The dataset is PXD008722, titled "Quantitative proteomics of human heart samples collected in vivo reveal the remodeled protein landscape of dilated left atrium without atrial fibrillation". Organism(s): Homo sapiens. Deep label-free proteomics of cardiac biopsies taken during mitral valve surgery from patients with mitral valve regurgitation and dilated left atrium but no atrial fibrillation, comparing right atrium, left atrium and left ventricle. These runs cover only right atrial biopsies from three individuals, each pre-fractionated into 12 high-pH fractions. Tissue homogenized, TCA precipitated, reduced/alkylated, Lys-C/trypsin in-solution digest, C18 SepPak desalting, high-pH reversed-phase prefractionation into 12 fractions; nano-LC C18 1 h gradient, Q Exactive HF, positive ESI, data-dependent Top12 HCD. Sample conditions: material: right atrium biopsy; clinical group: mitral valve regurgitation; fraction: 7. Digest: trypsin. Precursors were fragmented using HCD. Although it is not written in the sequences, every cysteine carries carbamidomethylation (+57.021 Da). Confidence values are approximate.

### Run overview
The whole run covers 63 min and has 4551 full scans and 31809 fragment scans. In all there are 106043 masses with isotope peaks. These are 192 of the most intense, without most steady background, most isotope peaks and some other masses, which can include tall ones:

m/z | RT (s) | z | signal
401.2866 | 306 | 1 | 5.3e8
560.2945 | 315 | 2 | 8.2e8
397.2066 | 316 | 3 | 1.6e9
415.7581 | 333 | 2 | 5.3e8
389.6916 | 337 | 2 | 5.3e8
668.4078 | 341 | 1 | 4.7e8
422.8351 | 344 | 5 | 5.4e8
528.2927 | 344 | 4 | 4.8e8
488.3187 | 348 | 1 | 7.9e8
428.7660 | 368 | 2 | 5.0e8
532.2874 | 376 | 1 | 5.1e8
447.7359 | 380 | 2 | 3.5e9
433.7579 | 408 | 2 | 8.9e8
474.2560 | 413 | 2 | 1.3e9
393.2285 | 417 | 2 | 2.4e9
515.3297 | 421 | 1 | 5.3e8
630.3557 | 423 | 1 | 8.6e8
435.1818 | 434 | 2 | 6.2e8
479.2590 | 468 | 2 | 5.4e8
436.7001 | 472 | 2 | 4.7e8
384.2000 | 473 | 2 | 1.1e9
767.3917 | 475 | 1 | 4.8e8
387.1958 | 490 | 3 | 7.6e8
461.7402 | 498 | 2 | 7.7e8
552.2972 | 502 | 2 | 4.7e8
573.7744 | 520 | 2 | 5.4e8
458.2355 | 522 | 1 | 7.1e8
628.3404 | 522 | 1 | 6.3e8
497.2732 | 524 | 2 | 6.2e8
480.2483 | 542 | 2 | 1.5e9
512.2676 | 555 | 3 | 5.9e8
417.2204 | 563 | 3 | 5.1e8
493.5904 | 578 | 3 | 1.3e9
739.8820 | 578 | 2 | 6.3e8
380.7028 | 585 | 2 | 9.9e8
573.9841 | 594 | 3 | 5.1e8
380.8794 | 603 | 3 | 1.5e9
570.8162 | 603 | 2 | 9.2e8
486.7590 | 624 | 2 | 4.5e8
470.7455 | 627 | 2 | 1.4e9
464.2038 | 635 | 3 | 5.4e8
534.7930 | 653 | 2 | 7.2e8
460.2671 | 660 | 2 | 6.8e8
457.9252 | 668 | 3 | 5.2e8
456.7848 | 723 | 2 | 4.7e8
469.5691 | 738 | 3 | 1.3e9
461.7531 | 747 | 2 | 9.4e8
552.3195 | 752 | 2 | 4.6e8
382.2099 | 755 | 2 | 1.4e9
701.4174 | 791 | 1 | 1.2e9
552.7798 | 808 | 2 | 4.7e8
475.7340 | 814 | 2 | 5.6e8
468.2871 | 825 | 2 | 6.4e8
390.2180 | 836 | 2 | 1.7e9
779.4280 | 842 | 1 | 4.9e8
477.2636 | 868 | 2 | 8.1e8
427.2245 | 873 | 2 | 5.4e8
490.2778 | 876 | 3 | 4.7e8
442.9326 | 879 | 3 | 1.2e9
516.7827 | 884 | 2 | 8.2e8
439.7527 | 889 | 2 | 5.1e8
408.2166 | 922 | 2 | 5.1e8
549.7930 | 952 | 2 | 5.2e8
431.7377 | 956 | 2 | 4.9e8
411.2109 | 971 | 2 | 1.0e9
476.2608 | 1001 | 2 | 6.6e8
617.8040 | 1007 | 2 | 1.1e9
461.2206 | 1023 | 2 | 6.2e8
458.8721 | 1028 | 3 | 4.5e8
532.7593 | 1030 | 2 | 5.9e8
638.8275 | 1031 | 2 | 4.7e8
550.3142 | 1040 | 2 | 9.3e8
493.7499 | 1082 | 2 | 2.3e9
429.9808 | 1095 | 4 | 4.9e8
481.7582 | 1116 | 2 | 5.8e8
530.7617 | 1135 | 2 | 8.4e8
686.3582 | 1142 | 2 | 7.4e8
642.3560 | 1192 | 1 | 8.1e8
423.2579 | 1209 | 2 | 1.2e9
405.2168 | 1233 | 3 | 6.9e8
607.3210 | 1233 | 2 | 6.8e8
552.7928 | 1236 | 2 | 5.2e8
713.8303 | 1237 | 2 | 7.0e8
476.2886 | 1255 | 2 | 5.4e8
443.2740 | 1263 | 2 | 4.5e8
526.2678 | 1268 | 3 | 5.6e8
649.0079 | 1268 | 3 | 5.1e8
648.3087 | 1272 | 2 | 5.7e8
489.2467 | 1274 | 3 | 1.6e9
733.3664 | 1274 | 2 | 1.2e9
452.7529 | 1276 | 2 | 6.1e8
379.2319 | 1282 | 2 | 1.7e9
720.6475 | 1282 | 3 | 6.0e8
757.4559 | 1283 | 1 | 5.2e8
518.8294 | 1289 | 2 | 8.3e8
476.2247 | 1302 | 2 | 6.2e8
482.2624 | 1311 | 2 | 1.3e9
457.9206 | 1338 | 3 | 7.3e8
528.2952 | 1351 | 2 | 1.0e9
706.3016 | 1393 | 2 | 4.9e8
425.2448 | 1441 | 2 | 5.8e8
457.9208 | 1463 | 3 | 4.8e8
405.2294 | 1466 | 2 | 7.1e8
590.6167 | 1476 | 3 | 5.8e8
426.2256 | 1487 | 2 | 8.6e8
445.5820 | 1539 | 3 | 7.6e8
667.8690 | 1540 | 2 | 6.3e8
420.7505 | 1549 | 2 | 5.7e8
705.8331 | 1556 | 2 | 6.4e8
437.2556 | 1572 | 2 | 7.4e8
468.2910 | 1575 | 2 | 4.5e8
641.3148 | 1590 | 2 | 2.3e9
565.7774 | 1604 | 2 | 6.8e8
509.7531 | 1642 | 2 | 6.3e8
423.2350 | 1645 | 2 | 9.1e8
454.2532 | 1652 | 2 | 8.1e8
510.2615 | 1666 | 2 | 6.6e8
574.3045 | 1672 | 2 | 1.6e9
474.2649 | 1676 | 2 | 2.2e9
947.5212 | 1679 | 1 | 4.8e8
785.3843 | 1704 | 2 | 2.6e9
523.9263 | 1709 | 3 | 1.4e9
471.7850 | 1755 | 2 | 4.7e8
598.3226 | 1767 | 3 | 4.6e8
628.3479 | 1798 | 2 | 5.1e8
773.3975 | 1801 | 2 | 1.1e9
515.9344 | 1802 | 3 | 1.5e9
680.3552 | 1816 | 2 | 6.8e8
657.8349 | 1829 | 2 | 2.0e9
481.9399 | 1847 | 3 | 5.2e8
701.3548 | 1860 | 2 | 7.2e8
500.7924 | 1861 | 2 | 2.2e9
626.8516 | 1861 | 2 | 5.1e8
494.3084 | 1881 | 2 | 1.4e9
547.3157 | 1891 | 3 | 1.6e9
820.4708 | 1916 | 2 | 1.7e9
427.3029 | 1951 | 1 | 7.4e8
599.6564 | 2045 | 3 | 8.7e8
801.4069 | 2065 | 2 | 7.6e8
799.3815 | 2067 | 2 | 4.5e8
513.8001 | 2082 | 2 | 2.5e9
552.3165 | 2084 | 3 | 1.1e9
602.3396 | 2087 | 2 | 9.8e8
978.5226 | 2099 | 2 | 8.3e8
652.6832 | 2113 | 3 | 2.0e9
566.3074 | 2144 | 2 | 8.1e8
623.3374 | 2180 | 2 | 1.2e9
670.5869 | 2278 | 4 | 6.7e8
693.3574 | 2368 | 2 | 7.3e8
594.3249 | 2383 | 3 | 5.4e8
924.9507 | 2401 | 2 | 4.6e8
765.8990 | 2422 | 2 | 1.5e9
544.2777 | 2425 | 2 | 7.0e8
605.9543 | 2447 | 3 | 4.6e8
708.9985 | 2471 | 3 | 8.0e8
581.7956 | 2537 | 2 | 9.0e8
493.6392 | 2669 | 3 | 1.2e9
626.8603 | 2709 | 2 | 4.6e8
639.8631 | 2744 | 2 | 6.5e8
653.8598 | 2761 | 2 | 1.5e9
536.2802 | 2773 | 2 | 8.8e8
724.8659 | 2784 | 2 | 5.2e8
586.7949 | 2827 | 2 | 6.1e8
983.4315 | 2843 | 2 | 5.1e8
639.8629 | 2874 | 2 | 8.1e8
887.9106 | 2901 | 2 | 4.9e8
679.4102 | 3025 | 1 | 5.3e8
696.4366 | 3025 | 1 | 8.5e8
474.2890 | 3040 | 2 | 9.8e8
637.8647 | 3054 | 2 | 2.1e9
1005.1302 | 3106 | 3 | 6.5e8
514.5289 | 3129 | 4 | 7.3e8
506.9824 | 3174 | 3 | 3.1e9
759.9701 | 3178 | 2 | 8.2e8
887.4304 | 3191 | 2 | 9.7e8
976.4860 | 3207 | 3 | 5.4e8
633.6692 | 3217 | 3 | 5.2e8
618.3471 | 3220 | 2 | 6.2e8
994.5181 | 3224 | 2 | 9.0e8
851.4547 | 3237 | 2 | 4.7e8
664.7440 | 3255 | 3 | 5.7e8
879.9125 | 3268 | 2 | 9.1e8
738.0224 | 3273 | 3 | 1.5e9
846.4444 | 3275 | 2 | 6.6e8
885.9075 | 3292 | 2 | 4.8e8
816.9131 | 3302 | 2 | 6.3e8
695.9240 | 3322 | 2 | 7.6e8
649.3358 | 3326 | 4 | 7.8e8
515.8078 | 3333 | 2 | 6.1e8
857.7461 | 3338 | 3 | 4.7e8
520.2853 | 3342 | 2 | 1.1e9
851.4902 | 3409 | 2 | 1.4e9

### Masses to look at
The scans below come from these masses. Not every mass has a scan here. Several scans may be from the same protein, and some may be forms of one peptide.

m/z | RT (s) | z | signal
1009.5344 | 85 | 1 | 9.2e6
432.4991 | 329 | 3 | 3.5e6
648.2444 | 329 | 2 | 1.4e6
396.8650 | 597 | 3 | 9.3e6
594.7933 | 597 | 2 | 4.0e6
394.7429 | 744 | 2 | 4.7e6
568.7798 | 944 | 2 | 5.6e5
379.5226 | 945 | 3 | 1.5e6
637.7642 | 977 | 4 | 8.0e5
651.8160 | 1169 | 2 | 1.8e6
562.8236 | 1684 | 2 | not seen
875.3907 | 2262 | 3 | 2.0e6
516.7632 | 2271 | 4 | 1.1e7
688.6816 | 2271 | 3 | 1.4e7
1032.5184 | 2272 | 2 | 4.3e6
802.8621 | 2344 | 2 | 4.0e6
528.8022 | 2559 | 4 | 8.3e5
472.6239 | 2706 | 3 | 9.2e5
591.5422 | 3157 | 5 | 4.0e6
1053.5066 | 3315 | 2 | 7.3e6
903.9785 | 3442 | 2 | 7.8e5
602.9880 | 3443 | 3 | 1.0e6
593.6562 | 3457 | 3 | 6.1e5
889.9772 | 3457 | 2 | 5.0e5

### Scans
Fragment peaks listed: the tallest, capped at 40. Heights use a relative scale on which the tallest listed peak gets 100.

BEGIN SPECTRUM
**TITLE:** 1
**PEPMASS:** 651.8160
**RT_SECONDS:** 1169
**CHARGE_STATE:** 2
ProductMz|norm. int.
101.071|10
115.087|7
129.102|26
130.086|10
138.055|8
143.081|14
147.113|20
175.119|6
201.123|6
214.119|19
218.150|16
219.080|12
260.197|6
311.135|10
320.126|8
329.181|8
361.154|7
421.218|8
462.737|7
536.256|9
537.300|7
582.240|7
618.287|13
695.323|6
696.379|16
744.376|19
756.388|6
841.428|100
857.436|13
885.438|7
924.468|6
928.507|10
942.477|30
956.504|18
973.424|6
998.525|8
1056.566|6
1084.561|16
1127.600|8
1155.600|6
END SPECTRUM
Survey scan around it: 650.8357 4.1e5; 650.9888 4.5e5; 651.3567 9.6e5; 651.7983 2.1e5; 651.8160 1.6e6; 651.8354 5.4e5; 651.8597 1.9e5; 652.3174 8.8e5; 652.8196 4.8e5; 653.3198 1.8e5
Candidate: AAAM(ox)TPPEEELK
P(correct): 99%
Protein: Rab3 GTPase-activating protein catalytic subunit (RAB3GAP1, Q15042)
Peak annotations: a2 (115.087); y1-H2O (129.102); y1-NH3 (130.086); b2 (143.081); y1 (147.113); b3 (214.119); internal-AM(ox) (219.080); y2 (260.197); internal-AM(ox)T (320.126); b4 (361.154); y7 2+ (421.218); y8-H2O 2+ (462.737); y9-H2O 2+ (536.256); internal-PPEEE (582.240); internal-PPEEEL (695.323); y6 (744.376); y7 (841.428); y8-H2O (924.468); y8 (942.477)

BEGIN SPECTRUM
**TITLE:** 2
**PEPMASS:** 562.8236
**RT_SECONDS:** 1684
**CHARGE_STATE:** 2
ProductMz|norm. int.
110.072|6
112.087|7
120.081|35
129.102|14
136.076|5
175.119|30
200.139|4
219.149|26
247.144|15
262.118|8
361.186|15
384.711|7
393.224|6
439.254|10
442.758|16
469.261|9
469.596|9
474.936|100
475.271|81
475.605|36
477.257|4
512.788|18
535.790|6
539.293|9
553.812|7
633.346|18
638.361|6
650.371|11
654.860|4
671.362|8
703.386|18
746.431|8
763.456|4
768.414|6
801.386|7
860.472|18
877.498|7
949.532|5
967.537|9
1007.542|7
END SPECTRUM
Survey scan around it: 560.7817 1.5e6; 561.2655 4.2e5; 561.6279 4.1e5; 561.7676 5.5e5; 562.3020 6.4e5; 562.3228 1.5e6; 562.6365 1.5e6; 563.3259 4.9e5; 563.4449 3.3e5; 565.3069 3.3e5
Candidate: VFNLGVYRR with an M+1 precursor
P(correct): 99%
Protein: 6-phosphofructo-2-kinase/fructose-2,6-bisphosphatase 2 (PFKFB2, O60825)
Peak annotations: imm. R-NH3 (112.087); imm. F (120.081); imm. Y (136.076); y1 (175.119); a2 (219.149); b2 (247.144); internal-FN (262.118); b3 (361.186); y7 2+ (439.254); b8 2+ (475.271); y3-NH3 (477.257); y8 2+ (512.788); p-NH3 2+ (553.812); y5-NH3 (633.346); y5 (650.371); y6-NH3 (746.431); y6 (763.456); y7-NH3 (860.472); y7 (877.498); b8 (949.532); y8-NH3 (1007.542)

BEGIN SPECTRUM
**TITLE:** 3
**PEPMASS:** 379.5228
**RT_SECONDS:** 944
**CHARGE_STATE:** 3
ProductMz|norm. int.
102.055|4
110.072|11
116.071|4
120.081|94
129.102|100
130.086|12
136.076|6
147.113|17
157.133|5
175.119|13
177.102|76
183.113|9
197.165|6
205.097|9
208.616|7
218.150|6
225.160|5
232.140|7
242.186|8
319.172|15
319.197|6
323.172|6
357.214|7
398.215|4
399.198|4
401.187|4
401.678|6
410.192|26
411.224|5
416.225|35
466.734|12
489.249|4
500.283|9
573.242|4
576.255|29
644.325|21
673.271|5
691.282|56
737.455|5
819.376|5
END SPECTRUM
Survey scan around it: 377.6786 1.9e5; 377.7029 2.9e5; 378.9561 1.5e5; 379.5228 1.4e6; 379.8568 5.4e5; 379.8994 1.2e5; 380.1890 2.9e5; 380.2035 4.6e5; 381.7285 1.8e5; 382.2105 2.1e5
Candidate: GFLKDCPSGR
P(correct): 99%
Protein: Visinin-like protein 1 (VSNL1, P62760)
Peak annotations: imm. F (120.081); y1 (175.119); a2 (177.102); b2 (205.097); y4 2+ (208.616); y2 (232.140); internal-LK (242.186); y3 (319.172); internal-LKD (357.214); y4-H2O (398.215); y4-NH3 (399.198); b7-NH3 2+ (401.187); y7-NH3 2+ (401.678); y7 2+ (410.192); y4 (416.225); y8 2+ (466.734); y5 (576.255); y6-H2O (673.271); y6 (691.282); y7 (819.376)

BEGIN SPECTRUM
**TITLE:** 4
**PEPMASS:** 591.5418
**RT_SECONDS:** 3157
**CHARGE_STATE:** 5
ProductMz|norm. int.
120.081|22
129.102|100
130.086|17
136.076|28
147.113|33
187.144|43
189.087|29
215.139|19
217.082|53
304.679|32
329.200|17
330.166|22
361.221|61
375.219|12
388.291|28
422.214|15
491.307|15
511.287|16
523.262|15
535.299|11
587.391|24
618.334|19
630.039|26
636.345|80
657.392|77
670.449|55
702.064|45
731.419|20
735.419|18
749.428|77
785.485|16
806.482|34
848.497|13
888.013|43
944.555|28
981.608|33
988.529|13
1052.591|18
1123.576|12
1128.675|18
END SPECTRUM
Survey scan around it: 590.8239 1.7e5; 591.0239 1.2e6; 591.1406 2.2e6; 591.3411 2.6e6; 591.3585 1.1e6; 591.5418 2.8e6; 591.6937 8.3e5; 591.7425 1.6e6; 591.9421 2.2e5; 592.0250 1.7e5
Candidate: TLGHNLLVSELYNQLKFPVKPGDLKK with an M+2 precursor
P(correct): 99%
Protein: Cullin-4A (CUL4A, Q13619)
Peak annotations: imm. F (120.081); y1-H2O (129.102); y1-NH3 (130.086); imm. Y (136.076); y1 (147.113); a2 (187.144); internal-SE-CO (189.087); b2 (215.139); internal-SE (217.082); y6 2+ (329.200); internal-SEL (330.166); b7 2+ (375.219); y3 (388.291); internal-LGHN (422.214); y9 2+ (491.307); internal-PGDLK (511.287); b5 (523.262); b6-H2O (618.334); y16 3+ (630.039); b6 (636.345); y6 (657.392); y18 3+ (702.064); b7-H2O (731.419); b7 (749.428); y7 (785.485); y14 2+ (806.482); b8 (848.497); y15 2+ (888.013); y16 2+ (944.555); y9 (981.608); y18 2+ (1052.591); y10 (1128.675)

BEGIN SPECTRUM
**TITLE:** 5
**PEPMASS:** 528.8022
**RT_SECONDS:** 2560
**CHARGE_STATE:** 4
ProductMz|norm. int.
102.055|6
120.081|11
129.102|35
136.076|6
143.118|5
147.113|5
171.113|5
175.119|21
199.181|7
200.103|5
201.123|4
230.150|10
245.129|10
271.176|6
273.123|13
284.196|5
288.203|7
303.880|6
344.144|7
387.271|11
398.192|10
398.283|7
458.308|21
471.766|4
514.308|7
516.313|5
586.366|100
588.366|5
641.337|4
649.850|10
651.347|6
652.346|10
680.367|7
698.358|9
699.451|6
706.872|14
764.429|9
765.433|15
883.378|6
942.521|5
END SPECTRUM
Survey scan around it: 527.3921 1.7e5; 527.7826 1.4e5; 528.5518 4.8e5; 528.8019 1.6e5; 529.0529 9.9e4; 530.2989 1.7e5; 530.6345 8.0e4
Candidate: TKLDGEKAVLENNLGAAVLR with an M+1 precursor
P(correct): 90%
Protein: Methionine adenosyltransferase 2 subunit beta (MAT2B, Q9NZL9)
Peak annotations: imm. E (102.055); internal-AV-CO (143.118); internal-AV (171.113); y1 (175.119); internal-GAA (200.103); b2 (230.150); y2-NH3 (271.176); internal-AVL (284.196); y2 (288.203); y3 (387.271); y4 (458.308); b9 2+ (471.766); y6 (586.366); b12-NH3 2+ (641.337); b12 2+ (649.850); b13-NH3 2+ (698.358); y7 (699.451); b13 2+ (706.872); b9 (942.521)

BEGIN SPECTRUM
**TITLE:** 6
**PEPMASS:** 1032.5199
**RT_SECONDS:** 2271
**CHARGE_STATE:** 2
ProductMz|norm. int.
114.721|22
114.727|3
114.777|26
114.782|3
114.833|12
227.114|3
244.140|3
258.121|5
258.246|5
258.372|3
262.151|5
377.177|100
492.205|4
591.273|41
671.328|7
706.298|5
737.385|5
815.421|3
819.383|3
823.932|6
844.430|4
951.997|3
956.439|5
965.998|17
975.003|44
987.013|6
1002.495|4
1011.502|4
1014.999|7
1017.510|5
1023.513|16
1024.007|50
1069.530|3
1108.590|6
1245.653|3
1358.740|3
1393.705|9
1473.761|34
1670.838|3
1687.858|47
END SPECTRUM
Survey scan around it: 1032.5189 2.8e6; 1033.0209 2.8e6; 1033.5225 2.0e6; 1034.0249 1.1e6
Candidate: GLCSPRPNILHLDVDSRD
P(correct): 99%
Protein: Integrin alpha-7 (ITGA7, Q13683)
Peak annotations: internal-SR (244.140); y3 (377.177); y4 (492.205); y5 (591.273); b6 (671.328); y6 (706.298); b13 2+ (737.385); y14-NH3 2+ (815.421); y7 (819.383); y14 2+ (823.932); b15 2+ (844.430); y8 (956.439); b17 2+ (965.998); p-H2O 2+ (1023.513); p-NH3 2+ (1024.007); y9 (1069.530); b10 (1108.590); b11 (1245.653); b12 (1358.740); y12 (1393.705); b13 (1473.761); b15-NH3 (1670.838); b15 (1687.858)

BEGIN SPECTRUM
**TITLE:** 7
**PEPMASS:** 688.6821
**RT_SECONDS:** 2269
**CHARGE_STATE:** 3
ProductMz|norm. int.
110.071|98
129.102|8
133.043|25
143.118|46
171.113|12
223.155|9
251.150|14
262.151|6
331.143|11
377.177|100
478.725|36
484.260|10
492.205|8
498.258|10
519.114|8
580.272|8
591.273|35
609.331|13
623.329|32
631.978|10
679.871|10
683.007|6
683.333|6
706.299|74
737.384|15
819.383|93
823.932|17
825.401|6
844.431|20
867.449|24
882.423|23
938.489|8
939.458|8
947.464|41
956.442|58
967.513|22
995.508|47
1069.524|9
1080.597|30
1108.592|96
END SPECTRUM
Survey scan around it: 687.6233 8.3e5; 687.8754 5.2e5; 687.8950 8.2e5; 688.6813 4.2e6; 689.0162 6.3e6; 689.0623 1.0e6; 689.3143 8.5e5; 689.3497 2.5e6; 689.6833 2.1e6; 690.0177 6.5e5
Same neutral mass as scan 6, at another charge and at about the same time. Shared peaks include that scan's y3, y4, y5, y6, y7, y8, y9 and y14 2+.
Candidate: GLCSPRPNILHLDVDSRD
P(correct): 99%
Protein: Integrin alpha-7 (ITGA7, Q13683)
Peak annotations: imm. H (110.071); imm. C(cam) (133.043); a2 (143.118); b2 (171.113); internal-LH-CO (223.155); internal-LH (251.150); b3 (331.143); y3 (377.177); y8 2+ (478.725); y4 (492.205); b9 2+ (498.258); y5 (591.273); b11 2+ (623.329); y16 3+ (631.978); b12 2+ (679.871); p-NH3 3+ (683.007); y6 (706.299); b13 2+ (737.384); y7 (819.383); y14 2+ (823.932); b15 2+ (844.431); y15 2+ (867.449); b8 (882.423); y16 2+ (947.464); y8 (956.442); a9 (967.513); b9 (995.508); y9 (1069.524); a10 (1080.597); b10 (1108.592)

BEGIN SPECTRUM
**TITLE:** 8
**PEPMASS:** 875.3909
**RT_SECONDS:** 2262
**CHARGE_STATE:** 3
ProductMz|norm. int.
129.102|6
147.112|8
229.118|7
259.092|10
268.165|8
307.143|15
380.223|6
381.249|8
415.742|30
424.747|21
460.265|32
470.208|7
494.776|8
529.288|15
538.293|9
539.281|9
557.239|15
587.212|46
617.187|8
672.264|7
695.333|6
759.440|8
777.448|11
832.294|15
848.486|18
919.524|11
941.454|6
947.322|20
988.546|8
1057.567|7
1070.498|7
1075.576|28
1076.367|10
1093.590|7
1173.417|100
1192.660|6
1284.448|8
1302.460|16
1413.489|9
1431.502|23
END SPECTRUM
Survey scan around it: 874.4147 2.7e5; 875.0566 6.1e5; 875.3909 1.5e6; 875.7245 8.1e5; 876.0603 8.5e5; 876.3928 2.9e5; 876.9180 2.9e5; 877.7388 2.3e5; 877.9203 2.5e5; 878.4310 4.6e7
Candidate: IPVAPPTTAASSVEEPEDCDSYCK with an M+1 precursor
P(correct): 99%
Protein: Netrin-1 (NTN1, O95631)
Peak annotations: y1-H2O (129.102); y1 (147.112); internal-VE (229.118); internal-EE (259.092); internal-PVA (268.165); y2 (307.143); b4 (381.249); y3 (470.208); internal-PPTTAA (539.281); y4 (557.239); y9 2+ (587.212); internal-PEDCD (617.187); y5 (672.264); b8-H2O (759.440); b8 (777.448); y6 (832.294); b9 (848.486); b10 (919.524); y7 (947.322); b11-H2O (988.546); b12-H2O (1075.576); y8 (1076.367); b12 (1093.590); y9 (1173.417); b13 (1192.660); y10-H2O (1284.448); y10 (1302.460); y11-H2O (1413.489); y11 (1431.502)

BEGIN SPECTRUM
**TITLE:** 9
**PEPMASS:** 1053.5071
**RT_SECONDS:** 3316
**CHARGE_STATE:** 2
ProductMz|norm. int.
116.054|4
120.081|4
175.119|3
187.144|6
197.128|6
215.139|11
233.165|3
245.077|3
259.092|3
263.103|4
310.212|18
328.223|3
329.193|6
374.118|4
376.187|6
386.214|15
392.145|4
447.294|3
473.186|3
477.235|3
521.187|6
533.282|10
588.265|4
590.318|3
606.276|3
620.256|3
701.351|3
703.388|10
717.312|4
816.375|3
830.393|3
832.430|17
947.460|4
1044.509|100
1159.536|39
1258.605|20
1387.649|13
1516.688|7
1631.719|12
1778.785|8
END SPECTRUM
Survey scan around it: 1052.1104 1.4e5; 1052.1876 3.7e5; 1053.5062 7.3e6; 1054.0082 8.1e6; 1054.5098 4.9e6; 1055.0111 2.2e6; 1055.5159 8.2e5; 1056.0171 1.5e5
Candidate: LTIFDEEVDPDEGLFGPGR
P(correct): 99%
Protein: HCLS1-binding protein 3 (HS1BP3, Q53T59)
Peak annotations: imm. F (120.081); y1 (175.119); a2 (187.144); b2-H2O (197.128); b2 (215.139); internal-DE (245.077); internal-EE (259.092); internal-FD (263.103); b3-H2O (310.212); b3 (328.223); y3 (329.193); internal-DEE (374.118); internal-IFD (376.187); y4 (386.214); internal-FDE (392.145); internal-DEEV (473.186); internal-TIFD (477.235); internal-FDEE (521.187); y5 (533.282); b5 (590.318); b6-H2O (701.351); y7 (703.388); b7-H2O (830.393); y8 (832.430); y10 (1044.509); y12 (1258.605); y13 (1387.649); y14 (1516.688); y15 (1631.719); y16 (1778.785)

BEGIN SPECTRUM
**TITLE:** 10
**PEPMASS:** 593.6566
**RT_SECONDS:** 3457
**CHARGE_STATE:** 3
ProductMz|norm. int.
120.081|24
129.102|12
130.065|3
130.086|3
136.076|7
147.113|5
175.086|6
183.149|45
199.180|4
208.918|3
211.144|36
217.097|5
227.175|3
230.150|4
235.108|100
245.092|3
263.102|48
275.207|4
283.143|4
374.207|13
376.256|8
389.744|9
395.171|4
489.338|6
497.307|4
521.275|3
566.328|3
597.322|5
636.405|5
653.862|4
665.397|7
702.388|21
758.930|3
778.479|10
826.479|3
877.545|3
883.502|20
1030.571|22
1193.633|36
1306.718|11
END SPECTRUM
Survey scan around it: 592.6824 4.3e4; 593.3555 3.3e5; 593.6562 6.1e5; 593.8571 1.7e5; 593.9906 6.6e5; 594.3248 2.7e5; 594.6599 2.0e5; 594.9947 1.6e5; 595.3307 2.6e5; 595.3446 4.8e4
Candidate: DFLPLYFGW(kyn)FLTKK
P(correct): 90%
Protein: 2',3'-cyclic-nucleotide 3'-phosphodiesterase (CNP, P09543)
Peak annotations: imm. F (120.081); y1-H2O (129.102); y1-NH3 (130.086); imm. Y (136.076); y1 (147.113); internal-LP-CO (183.149); internal-LP (211.144); internal-TK (230.150); a2 (235.108); b2-H2O (245.092); b2 (263.102); y2 (275.207); internal-PLY (374.207); y3 (376.256); internal-FGW(kyn) (395.171); y4 (489.338); internal-PLYF (521.275); y9 2+ (597.322); y5 (636.405); y10 2+ (653.862); y11 2+ (702.388); y12 2+ (758.930); y6 (826.479); y7 (883.502); y8 (1030.571); y9 (1193.633); y10 (1306.718)

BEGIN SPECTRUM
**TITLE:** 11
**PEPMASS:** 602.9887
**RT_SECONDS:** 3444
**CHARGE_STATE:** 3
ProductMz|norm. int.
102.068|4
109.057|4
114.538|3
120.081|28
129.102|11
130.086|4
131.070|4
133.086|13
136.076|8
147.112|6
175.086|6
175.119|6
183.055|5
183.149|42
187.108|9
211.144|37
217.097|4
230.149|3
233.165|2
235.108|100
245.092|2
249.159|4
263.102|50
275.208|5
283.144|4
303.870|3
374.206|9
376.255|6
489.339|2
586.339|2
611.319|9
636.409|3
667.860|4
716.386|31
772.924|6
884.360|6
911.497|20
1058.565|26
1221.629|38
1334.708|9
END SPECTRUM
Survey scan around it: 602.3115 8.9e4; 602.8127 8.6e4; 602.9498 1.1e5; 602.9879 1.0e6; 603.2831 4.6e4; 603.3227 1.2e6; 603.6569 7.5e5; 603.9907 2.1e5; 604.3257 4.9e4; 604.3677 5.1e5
Compared with scan 10, this peptide measures about 28.00 Da heavier. The peaks in common include scan 10's b2, y1, y2, y3, y4 and y5. Moved by the same mass, divided by the ion's charge: that scan's y7 to 911.497, y8 to 1058.565, y9 to 1221.629, y9 2+ to 611.319, y10 to 1334.708.
Candidate: DFLPLYFGW(diox)FLTKK
P(correct): 90%
Protein: 2',3'-cyclic-nucleotide 3'-phosphodiesterase (CNP, P09543)
Peak annotations: imm. F (120.081); y1-H2O (129.102); y1-NH3 (130.086); imm. Y (136.076); y1 (147.112); internal-LP-CO (183.149); internal-LP (211.144); internal-TK (230.149); a2 (235.108); b2-H2O (245.092); b2 (263.102); y2 (275.208); internal-PLY (374.206); y3 (376.255); y4 (489.339); y9 2+ (611.319); y5 (636.409); y10 2+ (667.860); y11 2+ (716.386); y12 2+ (772.924); y7 (911.497); y8 (1058.565); y9 (1221.629); y10 (1334.708)

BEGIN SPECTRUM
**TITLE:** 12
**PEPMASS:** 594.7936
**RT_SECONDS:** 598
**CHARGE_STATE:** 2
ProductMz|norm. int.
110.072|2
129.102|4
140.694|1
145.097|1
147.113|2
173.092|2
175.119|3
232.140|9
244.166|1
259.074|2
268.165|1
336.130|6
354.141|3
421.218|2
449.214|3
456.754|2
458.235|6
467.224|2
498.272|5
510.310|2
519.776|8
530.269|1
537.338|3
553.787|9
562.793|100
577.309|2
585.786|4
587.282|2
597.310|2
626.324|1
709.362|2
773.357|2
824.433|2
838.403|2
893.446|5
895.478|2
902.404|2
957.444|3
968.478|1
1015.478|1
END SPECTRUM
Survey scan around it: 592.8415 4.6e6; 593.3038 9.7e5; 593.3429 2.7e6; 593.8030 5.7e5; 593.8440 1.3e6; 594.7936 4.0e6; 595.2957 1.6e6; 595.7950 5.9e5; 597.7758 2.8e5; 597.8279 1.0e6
Candidate: EM(ox)ANLRPEGR
P(correct): 99%
Protein: Rab3 GTPase-activating protein catalytic subunit (RAB3GAP1, Q15042)
Peak annotations: y1 (175.119); y2 (232.140); b2-H2O (259.074); y8 2+ (456.754); y4 (458.235); y9-CH4SO 2+ (498.272); y9 2+ (530.269); p-CH4SO 2+ (562.793); p-H2O 2+ (585.786); y5-NH3 (597.310); y7-NH3 (824.433); b8-CH4SO (893.446); y8-NH3 (895.478); b8 (957.444)

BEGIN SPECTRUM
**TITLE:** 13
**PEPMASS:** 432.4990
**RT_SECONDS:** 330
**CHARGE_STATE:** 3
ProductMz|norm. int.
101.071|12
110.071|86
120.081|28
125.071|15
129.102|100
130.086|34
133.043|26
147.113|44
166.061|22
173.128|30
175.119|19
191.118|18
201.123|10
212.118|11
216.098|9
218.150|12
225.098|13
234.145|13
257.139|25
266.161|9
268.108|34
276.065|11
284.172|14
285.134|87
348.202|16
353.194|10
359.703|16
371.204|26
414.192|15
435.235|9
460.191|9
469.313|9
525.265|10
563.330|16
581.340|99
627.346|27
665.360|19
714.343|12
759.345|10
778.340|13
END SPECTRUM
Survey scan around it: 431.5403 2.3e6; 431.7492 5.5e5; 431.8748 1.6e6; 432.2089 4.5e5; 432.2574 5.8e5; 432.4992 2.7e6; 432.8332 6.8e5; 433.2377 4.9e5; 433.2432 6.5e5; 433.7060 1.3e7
Candidate: CDTCDM(ox)NVHK
P(correct): 99%
Protein: Protein kinase C alpha type (PRKCA, P17252)
Peak annotations: imm. H (110.071); y1-H2O (129.102); y1-NH3 (130.086); a1 (133.043); y1 (147.113); y2-H2O (266.161); b2 (276.065); y2 (284.172); y7 2+ (460.191); y6 (759.345)

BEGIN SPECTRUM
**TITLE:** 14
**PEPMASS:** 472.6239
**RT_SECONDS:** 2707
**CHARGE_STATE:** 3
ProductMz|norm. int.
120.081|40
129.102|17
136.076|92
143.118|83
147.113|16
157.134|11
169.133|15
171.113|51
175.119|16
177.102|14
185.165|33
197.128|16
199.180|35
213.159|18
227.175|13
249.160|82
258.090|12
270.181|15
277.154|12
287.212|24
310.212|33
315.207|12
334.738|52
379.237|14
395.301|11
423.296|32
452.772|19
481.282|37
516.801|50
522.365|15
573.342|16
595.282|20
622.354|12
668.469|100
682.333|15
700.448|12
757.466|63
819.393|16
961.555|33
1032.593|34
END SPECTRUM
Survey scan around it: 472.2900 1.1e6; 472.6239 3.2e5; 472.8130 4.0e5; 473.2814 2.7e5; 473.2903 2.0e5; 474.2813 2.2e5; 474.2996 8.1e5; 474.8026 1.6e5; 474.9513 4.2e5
Candidate: unassigned

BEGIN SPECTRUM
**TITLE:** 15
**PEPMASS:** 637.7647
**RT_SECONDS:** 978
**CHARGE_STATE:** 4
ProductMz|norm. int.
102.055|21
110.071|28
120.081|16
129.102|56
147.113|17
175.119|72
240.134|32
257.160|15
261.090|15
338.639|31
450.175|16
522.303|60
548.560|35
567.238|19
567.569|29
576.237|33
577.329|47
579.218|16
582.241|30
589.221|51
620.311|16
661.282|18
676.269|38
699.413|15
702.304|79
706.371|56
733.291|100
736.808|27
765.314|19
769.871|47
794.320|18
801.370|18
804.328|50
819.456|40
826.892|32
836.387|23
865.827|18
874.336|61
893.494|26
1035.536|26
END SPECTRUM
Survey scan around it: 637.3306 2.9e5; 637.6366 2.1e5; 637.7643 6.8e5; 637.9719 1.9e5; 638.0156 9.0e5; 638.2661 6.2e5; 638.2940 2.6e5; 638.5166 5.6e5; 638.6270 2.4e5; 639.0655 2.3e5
Candidate: DRDDSLVCDCRHNTAGPECDR
P(correct): 99%
Protein: Netrin-1 (NTN1, O95631)
Peak annotations: imm. E (102.055); imm. H (110.071); y1 (175.119); y5 2+ (338.639); y3 (450.175); b13 3+ (548.560); y4 (579.218); b14 3+ (582.241); b5 (589.221); y5 (676.269); b6 (702.304); y6 (733.291); y12 2+ (736.808); b12 2+ (765.314); y13 2+ (794.320); b7 (801.370); y7 (804.328); y14-NH3 2+ (865.827); y14 2+ (874.336)

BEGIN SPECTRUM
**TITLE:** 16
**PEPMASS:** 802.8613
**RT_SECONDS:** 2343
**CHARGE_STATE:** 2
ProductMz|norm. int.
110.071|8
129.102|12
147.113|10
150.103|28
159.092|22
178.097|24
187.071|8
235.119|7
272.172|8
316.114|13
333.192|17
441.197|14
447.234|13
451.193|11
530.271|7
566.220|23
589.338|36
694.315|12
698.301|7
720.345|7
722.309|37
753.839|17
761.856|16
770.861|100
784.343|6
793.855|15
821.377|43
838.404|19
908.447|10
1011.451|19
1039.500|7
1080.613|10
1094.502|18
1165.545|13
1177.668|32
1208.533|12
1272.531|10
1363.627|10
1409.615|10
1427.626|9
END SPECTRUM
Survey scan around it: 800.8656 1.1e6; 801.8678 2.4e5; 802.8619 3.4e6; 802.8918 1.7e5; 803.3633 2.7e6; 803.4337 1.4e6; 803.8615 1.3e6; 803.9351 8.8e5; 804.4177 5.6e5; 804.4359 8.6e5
Candidate: no confident match

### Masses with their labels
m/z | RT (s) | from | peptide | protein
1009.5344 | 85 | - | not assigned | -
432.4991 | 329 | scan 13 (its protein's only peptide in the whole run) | CDTCDM(ox)NVHK | PRKCA (rests on one peptide)
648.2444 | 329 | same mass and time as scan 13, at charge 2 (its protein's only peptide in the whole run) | CDTCDM(ox)NVHK | PRKCA (rests on one peptide)
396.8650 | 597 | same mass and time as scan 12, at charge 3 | EM(ox)ANLRPEGR | RAB3GAP1
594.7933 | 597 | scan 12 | EM(ox)ANLRPEGR | RAB3GAP1
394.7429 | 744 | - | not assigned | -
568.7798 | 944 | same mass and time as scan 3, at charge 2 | GFLKDCPSGR | VSNL1
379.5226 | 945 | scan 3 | GFLKDCPSGR | VSNL1
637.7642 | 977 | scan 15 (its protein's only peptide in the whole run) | DRDDSLVCDCRHNTAGPECDR | NTN1 (rests on one peptide)
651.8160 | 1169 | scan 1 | AAAM(ox)TPPEEELK | RAB3GAP1
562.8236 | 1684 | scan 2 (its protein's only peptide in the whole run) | VFNLGVYRR with an M+1 precursor | PFKFB2 (rests on one peptide)
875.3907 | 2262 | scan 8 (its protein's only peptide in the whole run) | IPVAPPTTAASSVEEPEDCDSYCK with an M+1 precursor | NTN1 (rests on one peptide)
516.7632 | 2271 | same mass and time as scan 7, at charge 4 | GLCSPRPNILHLDVDSRD | ITGA7
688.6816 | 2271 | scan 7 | GLCSPRPNILHLDVDSRD | ITGA7
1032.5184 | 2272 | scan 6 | GLCSPRPNILHLDVDSRD | ITGA7
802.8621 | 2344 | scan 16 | not assigned | -
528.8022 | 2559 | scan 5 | TKLDGEKAVLENNLGAAVLR with an M+1 precursor | MAT2B
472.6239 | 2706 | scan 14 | not assigned | -
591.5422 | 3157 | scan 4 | TLGHNLLVSELYNQLKFPVKPGDLKK with an M+2 precursor | CUL4A
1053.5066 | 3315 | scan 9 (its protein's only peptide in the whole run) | LTIFDEEVDPDEGLFGPGR | HS1BP3 (rests on one peptide)
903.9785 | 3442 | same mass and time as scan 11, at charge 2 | DFLPLYFGW(diox)FLTKK | CNP
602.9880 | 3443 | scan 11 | DFLPLYFGW(diox)FLTKK | CNP
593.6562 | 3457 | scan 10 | DFLPLYFGW(kyn)FLTKK | CNP
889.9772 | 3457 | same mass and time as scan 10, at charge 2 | DFLPLYFGW(kyn)FLTKK | CNP

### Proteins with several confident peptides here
- Scans 1 and 12: 2 peptides of Rab3 GTPase-activating protein catalytic subunit (RAB3GAP1, Q15042). These scans cover residues 610-619 and 904-915 of its 981 residues.
- Scans 8 and 15: 2 peptides of Netrin-1 (NTN1, O95631). These scans cover residues 297-317 and 454-477 of its 604 residues.